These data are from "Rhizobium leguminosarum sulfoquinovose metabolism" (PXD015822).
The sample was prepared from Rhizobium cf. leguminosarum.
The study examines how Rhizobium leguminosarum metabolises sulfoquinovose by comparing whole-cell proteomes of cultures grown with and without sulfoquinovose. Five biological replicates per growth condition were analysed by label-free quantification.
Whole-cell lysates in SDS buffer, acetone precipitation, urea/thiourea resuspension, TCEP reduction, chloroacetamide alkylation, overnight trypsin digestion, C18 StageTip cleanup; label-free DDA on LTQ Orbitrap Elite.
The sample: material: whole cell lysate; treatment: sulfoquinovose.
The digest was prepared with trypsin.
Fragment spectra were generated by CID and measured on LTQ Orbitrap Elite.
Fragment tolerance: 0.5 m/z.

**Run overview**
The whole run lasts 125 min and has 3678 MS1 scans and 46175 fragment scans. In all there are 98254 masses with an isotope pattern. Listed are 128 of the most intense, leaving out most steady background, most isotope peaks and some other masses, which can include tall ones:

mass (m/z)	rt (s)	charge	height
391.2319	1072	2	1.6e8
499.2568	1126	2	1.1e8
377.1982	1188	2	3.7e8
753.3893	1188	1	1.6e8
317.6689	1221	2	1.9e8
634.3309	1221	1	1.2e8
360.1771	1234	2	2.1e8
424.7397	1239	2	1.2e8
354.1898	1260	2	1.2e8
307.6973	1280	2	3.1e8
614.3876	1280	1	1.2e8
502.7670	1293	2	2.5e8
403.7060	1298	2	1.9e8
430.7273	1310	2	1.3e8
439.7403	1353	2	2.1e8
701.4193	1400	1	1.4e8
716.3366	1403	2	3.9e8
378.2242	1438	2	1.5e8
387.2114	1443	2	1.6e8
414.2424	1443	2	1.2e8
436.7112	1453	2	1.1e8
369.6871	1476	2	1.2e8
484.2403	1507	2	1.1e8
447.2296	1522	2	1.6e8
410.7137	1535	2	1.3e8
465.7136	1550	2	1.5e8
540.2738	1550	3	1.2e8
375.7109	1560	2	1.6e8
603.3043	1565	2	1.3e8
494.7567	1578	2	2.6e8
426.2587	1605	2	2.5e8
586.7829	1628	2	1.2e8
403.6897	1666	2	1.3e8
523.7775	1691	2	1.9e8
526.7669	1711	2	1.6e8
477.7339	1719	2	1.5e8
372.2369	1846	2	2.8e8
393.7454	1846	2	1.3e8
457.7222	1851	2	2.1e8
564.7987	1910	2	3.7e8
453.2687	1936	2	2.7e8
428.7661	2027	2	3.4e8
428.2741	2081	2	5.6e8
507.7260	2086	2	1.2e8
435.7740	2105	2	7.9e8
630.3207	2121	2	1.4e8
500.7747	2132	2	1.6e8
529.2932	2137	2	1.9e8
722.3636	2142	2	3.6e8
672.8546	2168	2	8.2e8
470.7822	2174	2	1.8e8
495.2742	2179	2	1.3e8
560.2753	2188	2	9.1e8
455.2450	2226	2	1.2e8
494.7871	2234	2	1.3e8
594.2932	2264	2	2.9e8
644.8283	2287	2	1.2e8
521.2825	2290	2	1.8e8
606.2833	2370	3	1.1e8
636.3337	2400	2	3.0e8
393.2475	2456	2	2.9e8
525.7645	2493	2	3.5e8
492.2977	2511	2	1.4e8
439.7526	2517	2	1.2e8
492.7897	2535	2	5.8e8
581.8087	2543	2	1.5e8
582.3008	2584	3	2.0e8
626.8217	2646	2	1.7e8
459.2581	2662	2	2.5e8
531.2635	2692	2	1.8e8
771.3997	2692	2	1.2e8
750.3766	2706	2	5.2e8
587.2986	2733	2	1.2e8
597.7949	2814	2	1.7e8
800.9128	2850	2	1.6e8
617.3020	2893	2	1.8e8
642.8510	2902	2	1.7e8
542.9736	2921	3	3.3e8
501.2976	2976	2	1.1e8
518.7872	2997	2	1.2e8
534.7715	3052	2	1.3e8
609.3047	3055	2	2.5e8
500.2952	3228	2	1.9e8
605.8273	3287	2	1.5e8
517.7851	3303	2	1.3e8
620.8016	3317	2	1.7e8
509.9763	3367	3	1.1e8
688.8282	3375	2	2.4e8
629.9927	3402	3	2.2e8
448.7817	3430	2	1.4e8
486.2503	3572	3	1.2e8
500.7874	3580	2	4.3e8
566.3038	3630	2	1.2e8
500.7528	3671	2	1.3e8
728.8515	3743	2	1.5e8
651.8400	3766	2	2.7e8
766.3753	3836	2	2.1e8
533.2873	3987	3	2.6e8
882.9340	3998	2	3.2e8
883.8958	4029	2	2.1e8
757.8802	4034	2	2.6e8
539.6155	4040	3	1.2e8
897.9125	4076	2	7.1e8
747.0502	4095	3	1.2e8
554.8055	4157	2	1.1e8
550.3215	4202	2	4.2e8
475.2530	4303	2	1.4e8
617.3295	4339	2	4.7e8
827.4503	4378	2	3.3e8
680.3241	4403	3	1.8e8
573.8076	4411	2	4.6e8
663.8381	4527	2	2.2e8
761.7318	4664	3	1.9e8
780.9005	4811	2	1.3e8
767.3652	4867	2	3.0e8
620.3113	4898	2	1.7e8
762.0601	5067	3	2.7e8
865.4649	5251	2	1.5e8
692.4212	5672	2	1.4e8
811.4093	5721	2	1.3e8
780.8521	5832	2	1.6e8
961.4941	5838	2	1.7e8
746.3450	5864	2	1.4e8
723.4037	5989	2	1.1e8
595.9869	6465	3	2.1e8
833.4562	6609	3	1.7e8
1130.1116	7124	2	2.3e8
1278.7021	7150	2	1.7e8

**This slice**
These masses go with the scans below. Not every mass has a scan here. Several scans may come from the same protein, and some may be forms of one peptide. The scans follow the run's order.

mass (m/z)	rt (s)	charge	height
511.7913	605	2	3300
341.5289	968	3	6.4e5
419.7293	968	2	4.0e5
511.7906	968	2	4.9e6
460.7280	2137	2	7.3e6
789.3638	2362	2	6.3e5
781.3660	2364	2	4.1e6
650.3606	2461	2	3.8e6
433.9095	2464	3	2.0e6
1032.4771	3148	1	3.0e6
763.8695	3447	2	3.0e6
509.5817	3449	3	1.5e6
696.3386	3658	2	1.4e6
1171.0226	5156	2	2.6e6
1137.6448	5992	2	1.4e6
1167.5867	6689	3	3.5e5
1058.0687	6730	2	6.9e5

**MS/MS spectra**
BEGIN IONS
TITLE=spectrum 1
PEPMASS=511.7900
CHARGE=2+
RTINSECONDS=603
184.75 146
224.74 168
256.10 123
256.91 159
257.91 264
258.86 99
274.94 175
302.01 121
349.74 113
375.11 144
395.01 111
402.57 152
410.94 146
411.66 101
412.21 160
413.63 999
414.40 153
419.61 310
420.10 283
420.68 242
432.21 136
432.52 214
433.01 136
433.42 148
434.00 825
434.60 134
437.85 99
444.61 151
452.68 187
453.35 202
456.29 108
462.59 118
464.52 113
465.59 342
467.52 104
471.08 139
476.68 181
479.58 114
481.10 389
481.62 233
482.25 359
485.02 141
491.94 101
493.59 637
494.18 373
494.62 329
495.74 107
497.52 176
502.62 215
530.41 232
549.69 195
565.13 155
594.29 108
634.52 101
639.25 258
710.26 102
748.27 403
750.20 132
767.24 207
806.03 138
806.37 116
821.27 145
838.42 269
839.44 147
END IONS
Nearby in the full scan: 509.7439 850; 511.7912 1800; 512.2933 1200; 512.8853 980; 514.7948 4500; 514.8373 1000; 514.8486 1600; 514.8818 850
Likeliest peptide: AIAQQVHQK - 98%
From: Glycine dehydrogenase (decarboxylating) (gcvP, B5ZQP8, Rhizobium leguminosarum)
Fragment annotation: b3 (256.10), y2 (274.94), y3 (412.21), y7++ (419.61), b5-H2O or y4-NH3 (494.18), precursor-H2O++ (502.62), b6-NH3 (594.29), y5 (639.25), b7 (748.27), y6 (767.24), y7 (838.42), y7 isotope (839.44)

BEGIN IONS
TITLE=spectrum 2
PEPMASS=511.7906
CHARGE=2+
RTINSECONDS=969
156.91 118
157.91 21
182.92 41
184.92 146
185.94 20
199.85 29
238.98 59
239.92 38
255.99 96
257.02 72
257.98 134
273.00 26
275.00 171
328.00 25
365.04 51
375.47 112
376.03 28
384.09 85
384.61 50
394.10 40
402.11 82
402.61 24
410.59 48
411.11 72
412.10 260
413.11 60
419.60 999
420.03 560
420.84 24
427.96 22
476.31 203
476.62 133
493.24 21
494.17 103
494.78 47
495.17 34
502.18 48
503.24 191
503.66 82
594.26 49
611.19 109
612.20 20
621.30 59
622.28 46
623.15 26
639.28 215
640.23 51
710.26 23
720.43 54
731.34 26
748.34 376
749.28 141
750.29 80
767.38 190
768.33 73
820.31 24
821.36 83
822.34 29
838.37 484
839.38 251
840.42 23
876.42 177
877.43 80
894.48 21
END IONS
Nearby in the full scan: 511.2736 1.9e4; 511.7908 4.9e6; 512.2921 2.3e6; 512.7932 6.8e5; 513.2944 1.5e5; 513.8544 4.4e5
Same precursor as scan 1, but 6 min later. The peaks in common include scan 1's b7, y2, y3, y5, y6, y7 and y7++.
Likeliest peptide: AIAQQVHQK - 99%
From: Glycine dehydrogenase (decarboxylating) (gcvP, B5ZQP8, Rhizobium leguminosarum)
Fragment annotation: a2 (156.91), b2 (184.92), b3 or y4++ (255.99), y2-NH3 (257.98), y2 (275.00), b4 (384.09), y3-H2O (394.10), y3 (412.10), y3 isotope (413.11), y7++ (419.60), y8++ (476.31), b5-H2O or y4-NH3 (494.17), precursor-NH3++ (503.66), b6-NH3 (594.26), b6 (611.19), b6 isotope (612.20), y5 (639.28), y5 isotope (640.23), b7-NH3 (731.34), b7 (748.34), b7 isotope (749.28), y6 (767.38), y6 isotope (768.33), y7-H2O (820.31), y7-NH3 (821.36), y7-NH3 isotope (822.34), y7 (838.37), y7 isotope (839.38), b8 (876.42), b8 isotope (877.43)

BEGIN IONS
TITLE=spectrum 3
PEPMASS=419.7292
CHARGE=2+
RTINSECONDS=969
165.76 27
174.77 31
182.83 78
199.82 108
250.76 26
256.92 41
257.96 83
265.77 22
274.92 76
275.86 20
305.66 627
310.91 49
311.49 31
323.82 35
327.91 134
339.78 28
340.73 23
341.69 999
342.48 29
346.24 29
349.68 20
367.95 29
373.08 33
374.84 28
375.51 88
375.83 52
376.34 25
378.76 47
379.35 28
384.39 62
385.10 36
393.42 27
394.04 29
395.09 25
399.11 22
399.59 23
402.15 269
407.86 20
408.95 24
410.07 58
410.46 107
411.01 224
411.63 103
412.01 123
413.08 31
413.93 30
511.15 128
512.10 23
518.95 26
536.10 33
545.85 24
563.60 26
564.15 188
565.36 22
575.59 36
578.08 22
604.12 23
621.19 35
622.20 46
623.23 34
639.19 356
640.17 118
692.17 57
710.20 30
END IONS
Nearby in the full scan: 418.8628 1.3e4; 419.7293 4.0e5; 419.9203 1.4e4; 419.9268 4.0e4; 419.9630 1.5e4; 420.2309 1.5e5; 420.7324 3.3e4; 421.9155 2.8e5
Relative to scan 1, this peptide measures about 184.12 Da lighter. Shared peaks include that scan's y2, y3 and y5. Shifted by that mass: scan 1's b7 to 564.15 (b5 here).
Likeliest peptide: AQQVHQK - 99%
From: Glycine dehydrogenase (decarboxylating) (gcvP, B5ZQP8, Rhizobium leguminosarum)
Fragment annotation: b2-NH3 (182.83), b2 (199.82), y2-NH3 (257.96), y2 (274.92), b3-NH3 (310.91), b3 (327.91), y3-H2O (394.04), b4-NH3 (410.07), precursor-H2O++ (410.46), y3 (412.01), y3 isotope (413.08), y4 (511.15), y4 isotope (512.10), b5 (564.15), y5-NH3 (622.20), y5 (639.19), y5 isotope (640.17), b6 (692.17)

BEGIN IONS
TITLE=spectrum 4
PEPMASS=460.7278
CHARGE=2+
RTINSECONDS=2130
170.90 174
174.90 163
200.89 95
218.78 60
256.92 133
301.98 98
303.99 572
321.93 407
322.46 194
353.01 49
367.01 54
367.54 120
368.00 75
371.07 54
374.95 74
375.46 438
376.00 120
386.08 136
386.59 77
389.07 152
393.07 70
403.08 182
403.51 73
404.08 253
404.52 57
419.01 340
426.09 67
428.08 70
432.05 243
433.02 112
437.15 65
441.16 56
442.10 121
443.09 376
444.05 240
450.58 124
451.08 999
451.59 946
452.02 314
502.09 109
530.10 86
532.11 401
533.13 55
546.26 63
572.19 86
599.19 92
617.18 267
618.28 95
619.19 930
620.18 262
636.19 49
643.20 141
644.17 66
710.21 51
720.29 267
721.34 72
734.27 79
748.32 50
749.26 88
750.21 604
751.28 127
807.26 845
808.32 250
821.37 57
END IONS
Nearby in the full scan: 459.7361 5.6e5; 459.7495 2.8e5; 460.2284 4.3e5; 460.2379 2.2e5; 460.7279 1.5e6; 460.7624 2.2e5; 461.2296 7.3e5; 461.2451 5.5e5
Likeliest peptide: IGMSLDER - 50%; or LGMSLDER - 50%
From: Glycine dehydrogenase (decarboxylating) (gcvP, B5ZQP8, Rhizobium leguminosarum)
Fragment annotation under the best match: b2 (170.90), y1 (174.90), b3 (301.98), y2 (303.99), b4-H2O (371.07), y6++ (375.46), b4 (389.07), y7++ (404.08), y3 (419.01), precursor-H2O++ (451.59), b5 (502.09), y4 (532.11), y4 isotope (533.13), b6-H2O (599.19), b6 (617.18), b6 isotope (618.28), y5 (619.19), y5 isotope (620.18), y6 (750.21), y6 isotope (751.28), y7 (807.26), y7 isotope (808.32)

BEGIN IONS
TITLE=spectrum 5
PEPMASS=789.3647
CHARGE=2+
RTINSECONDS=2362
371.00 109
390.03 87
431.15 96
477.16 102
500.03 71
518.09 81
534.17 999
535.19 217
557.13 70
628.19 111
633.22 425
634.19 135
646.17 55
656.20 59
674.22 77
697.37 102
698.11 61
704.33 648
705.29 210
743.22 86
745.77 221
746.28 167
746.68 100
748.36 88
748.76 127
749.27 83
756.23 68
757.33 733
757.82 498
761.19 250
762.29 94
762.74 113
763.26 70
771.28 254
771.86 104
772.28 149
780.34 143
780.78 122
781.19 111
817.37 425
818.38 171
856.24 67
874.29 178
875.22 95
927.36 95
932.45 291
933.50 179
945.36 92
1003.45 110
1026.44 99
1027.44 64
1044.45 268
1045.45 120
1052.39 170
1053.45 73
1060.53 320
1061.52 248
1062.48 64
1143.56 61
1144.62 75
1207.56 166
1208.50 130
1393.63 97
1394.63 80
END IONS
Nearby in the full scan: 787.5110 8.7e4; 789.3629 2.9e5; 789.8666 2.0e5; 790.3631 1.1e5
Likeliest peptide: SPGEM[Oxidation]GADIAVGSSQR - 99%
From: Glycine dehydrogenase (decarboxylating) (gcvP, B5ZQP8, Rhizobium leguminosarum)
Fragment annotation: b4 (371.00), y3 (390.03), y4 (477.16), b5-H2O (500.03), b5 (518.09), y5 (534.17), y5 isotope (535.19), b6-H2O (557.13), b7-H2O (628.19), y6 (633.22), y6 isotope (634.19), b7 (646.17), y14++ (697.37), y7 (704.33), y7 isotope (705.29), b8-H2O (743.22), y15++ (745.77), b8 (761.19), b8 isotope (762.29), precursor-H2O++ (780.34), y8 (817.37), y8 isotope (818.38), b9-H2O (856.24), b9 (874.29), b9 isotope (875.22), b10-H2O (927.36), y9 (932.45), y9 isotope (933.50), b10 (945.36), y10 (1003.45), b11-H2O (1026.44), b11-H2O isotope (1027.44), b11 (1044.45), b11 isotope (1045.45), y11 (1060.53), y11 isotope (1061.52), y12 (1207.56), y12 isotope (1208.50), y14 (1393.63), y14 isotope (1394.63)

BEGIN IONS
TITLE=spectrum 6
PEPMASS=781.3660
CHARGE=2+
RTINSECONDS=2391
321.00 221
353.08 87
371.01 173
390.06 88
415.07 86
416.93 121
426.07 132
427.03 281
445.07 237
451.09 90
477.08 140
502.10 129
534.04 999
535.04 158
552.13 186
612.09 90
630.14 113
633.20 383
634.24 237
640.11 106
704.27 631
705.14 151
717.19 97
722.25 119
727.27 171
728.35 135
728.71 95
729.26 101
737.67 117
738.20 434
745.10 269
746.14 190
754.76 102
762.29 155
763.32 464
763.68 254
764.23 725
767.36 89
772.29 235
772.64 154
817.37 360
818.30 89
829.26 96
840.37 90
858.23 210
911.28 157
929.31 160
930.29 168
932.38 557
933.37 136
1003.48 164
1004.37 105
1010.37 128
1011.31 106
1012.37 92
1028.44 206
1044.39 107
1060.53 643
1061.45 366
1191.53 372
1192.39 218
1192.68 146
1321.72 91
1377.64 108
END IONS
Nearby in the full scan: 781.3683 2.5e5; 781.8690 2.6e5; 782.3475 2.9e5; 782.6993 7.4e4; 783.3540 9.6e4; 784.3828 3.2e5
Relative to scan 5, this peptide measures about 16.00 Da lighter. Recurring here: scan 5's y4, y5, y6, y7, y8, y9, y10 and y11. Shifted by that mass: that scan's b5 to 502.10, b7 to 630.14, b8 to 745.10, b9 to 858.23, b10 to 929.31.
Likeliest peptide: SPGEMGADIAVGSSQR - 99%
From: Glycine dehydrogenase (decarboxylating) (gcvP, B5ZQP8, Rhizobium leguminosarum)
Fragment annotation: b4-H2O (353.08), b4 (371.01), y3 (390.06), y4 (477.08), b5 (502.10), y5 (534.04), y5 isotope (535.04), b7-H2O (612.09), b7 (630.14), y6 (633.20), y7 (704.27), y7 isotope (705.14), a8 (717.19), b8-H2O (727.27), y15++ (738.20), b8 (745.10), precursor-H2O++ (772.29), y8 (817.37), y8 isotope (818.30), b9 (858.23), b10-H2O (911.28), b10 (929.31), y9 (932.38), y9 isotope (933.37), y10 (1003.48), y10 isotope (1004.37), b11-H2O (1010.37), b11 (1028.44), y11 (1060.53), y11 isotope (1061.45), y12 (1191.53), y12 isotope (1192.39), y14 (1377.64)

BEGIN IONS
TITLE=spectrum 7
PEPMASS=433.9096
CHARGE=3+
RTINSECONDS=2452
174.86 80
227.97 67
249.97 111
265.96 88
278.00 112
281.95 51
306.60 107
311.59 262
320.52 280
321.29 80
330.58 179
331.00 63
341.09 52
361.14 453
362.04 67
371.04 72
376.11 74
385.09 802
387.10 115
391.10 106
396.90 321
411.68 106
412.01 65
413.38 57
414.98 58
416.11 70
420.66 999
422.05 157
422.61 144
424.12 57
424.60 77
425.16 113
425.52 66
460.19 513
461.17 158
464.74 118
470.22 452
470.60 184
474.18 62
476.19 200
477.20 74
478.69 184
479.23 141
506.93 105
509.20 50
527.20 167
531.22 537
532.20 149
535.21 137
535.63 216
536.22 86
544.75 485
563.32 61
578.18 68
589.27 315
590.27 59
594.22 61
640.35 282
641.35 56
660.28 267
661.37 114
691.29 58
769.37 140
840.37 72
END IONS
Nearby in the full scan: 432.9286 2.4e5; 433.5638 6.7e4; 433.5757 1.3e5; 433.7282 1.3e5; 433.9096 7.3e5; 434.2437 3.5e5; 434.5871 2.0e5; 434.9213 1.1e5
Likeliest peptide: TRPATLEAVWR - 99%
From: Glycine dehydrogenase (decarboxylating) (gcvP, B5ZQP8, Rhizobium leguminosarum)
Fragment annotation: b6-H2O++ (311.59), b6++ (320.52), y5++ (330.58), y2 (361.14), y2 isotope (362.04), b7-H2O++ (376.11), b7++ (385.09), y6++ (387.10), b8-H2O++ (411.68), b8++ (420.66), y3 (460.19), y3 isotope (461.17), b9++ (470.22), b5-H2O (509.20), b5 (527.20), y4 (531.22), y4 isotope (532.20), b10++ (563.32), b6 (640.35), b6 isotope (641.35), y5 (660.28), y5 isotope (661.37), b7 (769.37), b8 (840.37)

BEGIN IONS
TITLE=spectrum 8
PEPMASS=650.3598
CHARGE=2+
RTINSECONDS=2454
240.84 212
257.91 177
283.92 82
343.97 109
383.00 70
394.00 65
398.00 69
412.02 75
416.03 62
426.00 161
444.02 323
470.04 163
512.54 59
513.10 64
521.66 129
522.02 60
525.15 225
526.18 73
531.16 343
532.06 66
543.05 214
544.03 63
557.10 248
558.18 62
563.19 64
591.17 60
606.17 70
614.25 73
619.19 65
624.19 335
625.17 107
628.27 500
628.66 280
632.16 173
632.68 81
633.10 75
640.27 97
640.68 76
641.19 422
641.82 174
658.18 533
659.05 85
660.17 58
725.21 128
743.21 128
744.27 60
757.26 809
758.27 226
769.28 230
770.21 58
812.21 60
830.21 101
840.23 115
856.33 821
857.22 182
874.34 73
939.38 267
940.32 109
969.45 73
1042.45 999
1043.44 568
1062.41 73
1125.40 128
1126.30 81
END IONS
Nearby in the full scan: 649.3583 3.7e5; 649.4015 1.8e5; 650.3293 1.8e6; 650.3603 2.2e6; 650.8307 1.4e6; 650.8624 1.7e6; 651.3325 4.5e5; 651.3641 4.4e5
Same neutral mass as scan 7, at another charge and at about the same time. The peaks in common include scan 7's b6, b7, b8, b10++ and y4.
Likeliest peptide: TRPATLEAVWR - 98%
From: Glycine dehydrogenase (decarboxylating) (gcvP, B5ZQP8, Rhizobium leguminosarum)
Fragment annotation: b2 (257.91), y2-NH3 (343.97), b4 (426.00), y9++ (521.66), y4 (531.16), y4 isotope (532.06), b10++ (563.19), b6 (640.27), precursor-H2O++ (641.19), b7 (769.28), b7 isotope (770.21), b8 (840.23), y7 (874.34), b9 (939.38), b9 isotope (940.32), y9 (1042.45), y9 isotope (1043.44), b10 (1125.40), b10 isotope (1126.30)

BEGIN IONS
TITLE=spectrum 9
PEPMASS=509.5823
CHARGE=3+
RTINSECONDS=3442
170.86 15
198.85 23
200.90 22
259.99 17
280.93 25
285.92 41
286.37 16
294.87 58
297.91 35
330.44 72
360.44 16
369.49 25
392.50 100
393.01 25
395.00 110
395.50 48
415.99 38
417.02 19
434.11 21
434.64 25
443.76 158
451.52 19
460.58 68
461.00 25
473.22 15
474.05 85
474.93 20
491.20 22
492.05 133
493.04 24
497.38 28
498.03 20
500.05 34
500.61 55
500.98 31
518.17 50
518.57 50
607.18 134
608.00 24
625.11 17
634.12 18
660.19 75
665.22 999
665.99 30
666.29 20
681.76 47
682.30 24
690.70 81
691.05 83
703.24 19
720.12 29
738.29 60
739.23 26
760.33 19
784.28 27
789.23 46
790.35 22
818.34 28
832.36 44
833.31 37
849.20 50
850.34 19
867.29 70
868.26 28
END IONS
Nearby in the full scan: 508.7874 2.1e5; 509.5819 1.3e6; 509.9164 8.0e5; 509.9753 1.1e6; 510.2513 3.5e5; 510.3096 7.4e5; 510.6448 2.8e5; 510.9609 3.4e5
Likeliest peptide: HIGPSPAEMTDMLK - 99%
From: Glycine dehydrogenase (decarboxylating) (gcvP, B5ZQP8, Rhizobium leguminosarum)
Fragment annotation: b8++ (395.00), y7++ (434.11), b5-H2O (474.05), b5-H2O isotope (474.93), b5 (492.05), b5 isotope (493.04), y9++ (518.17), y5 (607.18), y5 isotope (608.00), b7 (660.19), b13++ (691.05), y6 (738.29), y6 isotope (739.23), b8 (789.23), b8 isotope (790.35), y7 (867.29), y7 isotope (868.26)

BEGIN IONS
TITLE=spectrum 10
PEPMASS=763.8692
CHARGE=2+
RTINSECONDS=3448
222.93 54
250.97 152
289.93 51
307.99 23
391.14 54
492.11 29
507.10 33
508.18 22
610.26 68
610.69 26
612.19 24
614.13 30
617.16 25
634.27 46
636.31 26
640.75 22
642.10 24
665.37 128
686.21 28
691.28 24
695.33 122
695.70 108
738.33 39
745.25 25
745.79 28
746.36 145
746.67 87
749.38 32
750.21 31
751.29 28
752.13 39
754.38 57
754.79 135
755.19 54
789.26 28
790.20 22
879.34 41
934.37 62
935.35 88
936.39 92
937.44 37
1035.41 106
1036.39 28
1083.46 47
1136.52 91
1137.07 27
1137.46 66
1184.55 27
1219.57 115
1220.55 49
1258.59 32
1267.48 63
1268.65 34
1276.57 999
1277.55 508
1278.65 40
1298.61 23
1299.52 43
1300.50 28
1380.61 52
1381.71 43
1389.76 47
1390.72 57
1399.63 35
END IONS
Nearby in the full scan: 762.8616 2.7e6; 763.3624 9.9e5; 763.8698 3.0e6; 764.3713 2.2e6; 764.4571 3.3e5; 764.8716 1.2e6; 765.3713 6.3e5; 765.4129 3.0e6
The same neutral mass as scan 9, at another charge and at about the same time. The peaks in common include that scan's b5, b8 and y6.
Likeliest peptide: HIGPSPAEMTDMLK - 99%
From: Glycine dehydrogenase (decarboxylating) (gcvP, B5ZQP8, Rhizobium leguminosarum)
Fragment annotation: b2 (250.97), b3 (307.99), y3 (391.14), b5 (492.11), y11++ (610.26), y13++ (695.33), y6 (738.33), precursor-H2O++ (754.79), b8 (789.26), y9 (1035.41), y9 isotope (1036.39), b11 (1136.52), y11 (1219.57), y11 isotope (1220.55), y12-H2O (1258.59), b12 (1267.48), b12 isotope (1268.65), y12 (1276.57), y12 isotope (1277.55), b13 (1380.61), b13 isotope (1381.71), y13 (1389.76)

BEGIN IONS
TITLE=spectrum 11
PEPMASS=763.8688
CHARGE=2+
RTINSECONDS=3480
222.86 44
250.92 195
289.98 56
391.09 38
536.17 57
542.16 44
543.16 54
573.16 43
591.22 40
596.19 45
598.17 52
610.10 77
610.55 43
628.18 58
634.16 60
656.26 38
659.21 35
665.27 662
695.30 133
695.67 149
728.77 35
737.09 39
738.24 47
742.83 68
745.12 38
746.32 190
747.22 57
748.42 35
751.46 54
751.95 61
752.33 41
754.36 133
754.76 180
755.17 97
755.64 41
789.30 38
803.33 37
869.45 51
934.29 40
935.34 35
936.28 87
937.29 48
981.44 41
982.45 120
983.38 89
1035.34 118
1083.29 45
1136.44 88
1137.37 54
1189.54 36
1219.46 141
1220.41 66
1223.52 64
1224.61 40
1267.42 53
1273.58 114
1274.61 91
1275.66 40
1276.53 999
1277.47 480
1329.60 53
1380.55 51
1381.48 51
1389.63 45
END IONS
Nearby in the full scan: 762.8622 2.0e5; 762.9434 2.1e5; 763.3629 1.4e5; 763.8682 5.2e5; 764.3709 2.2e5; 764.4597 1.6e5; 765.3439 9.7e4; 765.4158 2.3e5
The same precursor as scan 10. Recurring here: scan 10's b13, y3, y6, y9, y11, y12, y13 and y13++.
Likeliest peptide: HIGPSPAEMTDMLK - 99%
From: Glycine dehydrogenase (decarboxylating) (gcvP, B5ZQP8, Rhizobium leguminosarum)
Fragment annotation: b2 (250.92), b3-H2O (289.98), y3 (391.09), y13++ (695.67), y6 (738.24), precursor-H2O++ (754.76), b8 (789.30), y9 (1035.34), b11 (1136.44), b11 isotope (1137.37), y11 (1219.46), y11 isotope (1220.41), b12 (1267.42), y12 (1276.53), y12 isotope (1277.47), b13 (1380.55), b13 isotope (1381.48), y13 (1389.63)

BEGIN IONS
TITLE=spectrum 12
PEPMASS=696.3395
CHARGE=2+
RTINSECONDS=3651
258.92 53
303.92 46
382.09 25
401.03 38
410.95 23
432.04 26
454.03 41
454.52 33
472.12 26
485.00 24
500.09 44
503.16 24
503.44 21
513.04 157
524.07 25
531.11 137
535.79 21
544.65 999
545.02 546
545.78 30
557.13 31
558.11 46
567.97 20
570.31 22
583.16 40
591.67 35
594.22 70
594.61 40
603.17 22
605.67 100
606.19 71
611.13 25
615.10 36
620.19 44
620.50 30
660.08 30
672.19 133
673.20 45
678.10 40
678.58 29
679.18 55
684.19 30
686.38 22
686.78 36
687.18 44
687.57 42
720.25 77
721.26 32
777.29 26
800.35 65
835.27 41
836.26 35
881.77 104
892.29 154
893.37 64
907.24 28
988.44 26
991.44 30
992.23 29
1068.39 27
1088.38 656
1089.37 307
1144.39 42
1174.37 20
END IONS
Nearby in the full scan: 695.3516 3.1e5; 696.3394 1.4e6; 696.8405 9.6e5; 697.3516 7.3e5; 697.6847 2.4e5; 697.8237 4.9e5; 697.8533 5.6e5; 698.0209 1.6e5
Likeliest peptide: FGVPVGYGGPHAAY - 99%
From: Glycine dehydrogenase (decarboxylating) (gcvP, B5ZQP8, Rhizobium leguminosarum)
Fragment annotation: b4 (401.03), a5 (472.12), b5 (500.09), y11++ (544.65), b6 (557.13), y5 (558.11), y12++ (594.22), b13++ (605.67), y6 (615.10), y7 (672.19), y7 isotope (673.20), b7 (720.25), b7 isotope (721.26), b8 (777.29), y8 (835.27), y9 (892.29), y9 isotope (893.37), y10 (991.44), b11 (1068.39), y11 (1088.38), y11 isotope (1089.37)

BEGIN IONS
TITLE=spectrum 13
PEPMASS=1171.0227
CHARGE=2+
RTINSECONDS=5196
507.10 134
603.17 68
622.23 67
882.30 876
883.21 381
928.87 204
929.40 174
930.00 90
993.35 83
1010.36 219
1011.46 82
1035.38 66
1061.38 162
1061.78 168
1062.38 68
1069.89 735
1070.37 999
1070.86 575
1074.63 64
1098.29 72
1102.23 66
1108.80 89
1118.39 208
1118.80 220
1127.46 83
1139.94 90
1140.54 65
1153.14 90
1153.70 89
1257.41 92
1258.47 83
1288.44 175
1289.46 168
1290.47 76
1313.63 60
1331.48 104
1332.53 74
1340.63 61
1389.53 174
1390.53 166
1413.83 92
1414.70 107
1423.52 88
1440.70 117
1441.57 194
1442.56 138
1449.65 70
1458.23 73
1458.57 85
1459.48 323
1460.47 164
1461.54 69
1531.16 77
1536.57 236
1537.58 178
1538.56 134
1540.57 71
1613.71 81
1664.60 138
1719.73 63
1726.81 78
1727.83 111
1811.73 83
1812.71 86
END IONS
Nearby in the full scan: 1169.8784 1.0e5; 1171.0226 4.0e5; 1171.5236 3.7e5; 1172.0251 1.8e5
Likeliest peptide: TTPTEFQFTDYQPYDFANR - 99%
From: Glycine dehydrogenase (decarboxylating) (gcvP, B5ZQP8, Rhizobium leguminosarum)
Fragment annotation: y4 (507.10), y5 (622.23), y7 (882.30), y7 isotope (883.21), y8-NH3 (993.35), y8 (1010.36), y8 isotope (1011.46), b9-H2O (1035.38), y17++ (1070.37), a10 (1140.54), y10 (1288.44), y10 isotope (1289.46), b11-H2O (1313.63), b11 (1331.48), b11 isotope (1332.53), y11 (1389.53), y11 isotope (1390.53), b12-H2O (1441.57), b12-H2O isotope (1442.56), b12 (1459.48), b12 isotope (1460.47), y12 (1536.57), y12 isotope (1537.58), y13 (1664.60), b14 (1719.73), y14 (1811.73), y14 isotope (1812.71)

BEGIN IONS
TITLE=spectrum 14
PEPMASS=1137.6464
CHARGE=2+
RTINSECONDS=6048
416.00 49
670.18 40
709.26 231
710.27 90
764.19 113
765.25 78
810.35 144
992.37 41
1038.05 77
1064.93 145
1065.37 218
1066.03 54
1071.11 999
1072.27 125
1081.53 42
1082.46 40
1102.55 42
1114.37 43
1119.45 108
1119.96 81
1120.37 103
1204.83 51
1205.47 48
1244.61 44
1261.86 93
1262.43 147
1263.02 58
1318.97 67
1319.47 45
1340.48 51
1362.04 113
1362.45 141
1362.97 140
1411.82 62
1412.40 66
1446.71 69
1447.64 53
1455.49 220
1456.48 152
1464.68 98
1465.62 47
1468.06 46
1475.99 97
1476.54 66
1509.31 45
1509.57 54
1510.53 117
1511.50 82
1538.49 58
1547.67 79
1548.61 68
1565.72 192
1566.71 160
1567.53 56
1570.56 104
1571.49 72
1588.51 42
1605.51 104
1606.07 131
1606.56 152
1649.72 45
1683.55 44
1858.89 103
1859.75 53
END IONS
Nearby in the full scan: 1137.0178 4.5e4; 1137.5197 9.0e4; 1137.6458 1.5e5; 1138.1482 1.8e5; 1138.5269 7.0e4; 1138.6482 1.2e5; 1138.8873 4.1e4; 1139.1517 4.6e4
Likeliest peptide: VLVSLIGQGYYGTITPPVIQR - 90%
From: a variant or close relative of Glycine dehydrogenase (decarboxylating) (gcvP, B5ZQP8, Rhizobium leguminosarum)
Fragment annotation: y3 (416.00), y6 (709.26), y6 isotope (710.27), y7 or b8 (810.35), y10 (1081.53), y11 (1244.61), y13 or b14 (1464.68), b15-H2O (1547.67), b15-H2O isotope (1548.61), b15 (1565.72), b15 isotope (1566.71), y15 (1649.72), b18 (1858.89), b18 isotope (1859.75)

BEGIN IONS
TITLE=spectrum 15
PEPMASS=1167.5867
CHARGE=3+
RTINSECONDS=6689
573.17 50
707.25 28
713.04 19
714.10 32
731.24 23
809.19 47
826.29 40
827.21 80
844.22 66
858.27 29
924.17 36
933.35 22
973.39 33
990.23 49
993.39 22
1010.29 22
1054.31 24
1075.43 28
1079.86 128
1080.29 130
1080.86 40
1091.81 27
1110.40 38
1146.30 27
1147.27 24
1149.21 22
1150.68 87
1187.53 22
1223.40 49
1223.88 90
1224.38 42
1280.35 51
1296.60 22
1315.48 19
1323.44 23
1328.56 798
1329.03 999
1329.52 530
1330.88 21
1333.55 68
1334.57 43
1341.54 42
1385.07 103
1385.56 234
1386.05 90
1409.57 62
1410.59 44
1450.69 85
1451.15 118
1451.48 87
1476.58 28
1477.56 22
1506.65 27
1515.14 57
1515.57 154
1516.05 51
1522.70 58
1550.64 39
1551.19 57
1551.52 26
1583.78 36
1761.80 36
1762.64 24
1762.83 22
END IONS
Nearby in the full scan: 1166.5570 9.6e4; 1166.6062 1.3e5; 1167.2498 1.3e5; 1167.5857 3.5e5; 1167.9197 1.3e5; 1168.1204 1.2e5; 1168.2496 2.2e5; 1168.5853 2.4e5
Likeliest peptide: LNATAEMLPITWPEFSDIHPFVPADQALGYR isolated at M+1 - 90%
From: Glycine dehydrogenase (decarboxylating) (gcvP, B5ZQP8, Rhizobium leguminosarum)
Fragment annotation: y6 (707.25), b7 (731.24), b8-H2O (826.29), b8-NH3 (827.21), b8 (844.22), y9-NH3 (973.39), y9 (990.23), b10 (1054.31), y19++ (1080.29), y21++ (1223.88), y12-H2O (1315.48), b12-H2O (1323.44), y23++ (1329.03), y12 (1333.55), y12 isotope (1334.57), b12 (1341.54), y24++ (1385.56), y25++ (1451.15), y26++ (1515.57), y14 (1583.78)

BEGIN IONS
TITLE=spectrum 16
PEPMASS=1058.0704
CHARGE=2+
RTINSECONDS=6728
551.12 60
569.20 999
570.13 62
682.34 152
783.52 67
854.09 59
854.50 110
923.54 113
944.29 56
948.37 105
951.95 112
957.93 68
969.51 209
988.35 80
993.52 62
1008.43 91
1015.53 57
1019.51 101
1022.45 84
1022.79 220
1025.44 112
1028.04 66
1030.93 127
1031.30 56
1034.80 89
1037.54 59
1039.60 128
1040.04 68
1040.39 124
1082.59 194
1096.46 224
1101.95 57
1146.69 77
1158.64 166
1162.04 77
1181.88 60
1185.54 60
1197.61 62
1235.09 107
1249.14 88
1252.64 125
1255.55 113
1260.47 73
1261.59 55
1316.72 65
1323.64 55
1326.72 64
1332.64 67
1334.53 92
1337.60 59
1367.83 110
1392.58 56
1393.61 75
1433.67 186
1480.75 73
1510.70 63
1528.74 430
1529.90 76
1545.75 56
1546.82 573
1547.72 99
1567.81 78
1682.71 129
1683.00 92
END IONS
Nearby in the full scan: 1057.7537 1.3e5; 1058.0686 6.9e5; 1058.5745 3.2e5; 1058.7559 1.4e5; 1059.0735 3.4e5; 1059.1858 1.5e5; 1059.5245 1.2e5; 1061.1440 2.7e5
Likeliest peptide: VIGYN[Deamidated]SLDGLIDATLPPSIR - 98%
From: a variant or close relative of Glycine dehydrogenase (decarboxylating) (gcvP, B5ZQP8, Rhizobium leguminosarum)
Fragment annotation: y5 (569.20), y5 isotope (570.13), y6 (682.34), y7 (783.52), y8 (854.50), y17++ (923.54), y18++ (951.95), y9 (969.51), y19++ (1008.43), b10-H2O (1015.53), y10 (1082.59), b11 (1146.69), y12 (1252.64), b12 (1261.59), b13 (1332.64), y13 (1367.83), b14 (1433.67), y14 (1480.75), b15-H2O (1528.74), b15-H2O isotope (1529.90), b15 (1546.82), b15 isotope (1547.72), y15 (1567.81), y16 (1683.00)

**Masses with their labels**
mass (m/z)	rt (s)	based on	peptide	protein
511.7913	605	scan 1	AIAQQVHQK	gcvP
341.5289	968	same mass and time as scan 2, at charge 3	AIAQQVHQK	gcvP
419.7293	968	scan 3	AQQVHQK	gcvP
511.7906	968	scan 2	AIAQQVHQK	gcvP
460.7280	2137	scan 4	IGMSLDER (I or L uncertain)	gcvP
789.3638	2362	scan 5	SPGEM[Oxidation]GADIAVGSSQR	gcvP
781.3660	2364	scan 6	SPGEMGADIAVGSSQR	gcvP
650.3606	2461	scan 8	TRPATLEAVWR	gcvP
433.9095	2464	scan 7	TRPATLEAVWR	gcvP
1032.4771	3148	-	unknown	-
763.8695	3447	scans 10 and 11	HIGPSPAEMTDMLK	gcvP
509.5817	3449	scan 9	HIGPSPAEMTDMLK	gcvP
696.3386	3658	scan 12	FGVPVGYGGPHAAY	gcvP
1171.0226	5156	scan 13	TTPTEFQFTDYQPYDFANR	gcvP
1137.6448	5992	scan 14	VLVSLIGQGYYGTITPPVIQR	a variant or close relative of gcvP
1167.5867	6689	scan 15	LNATAEMLPITWPEFSDIHPFVPADQALGYR isolated at M+1	gcvP
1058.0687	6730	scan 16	VIGYN[Deamidated]SLDGLIDATLPPSIR	a variant or close relative of gcvP

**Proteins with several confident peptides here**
- Scans 1, 2, 3, 4, 5, 6, 7, 8, 9, 10, 11, 12, 13, 14, 15 and 16: 11 peptides of Glycine dehydrogenase (decarboxylating) (gcvP, B5ZQP8, Rhizobium leguminosarum) or of its close relatives.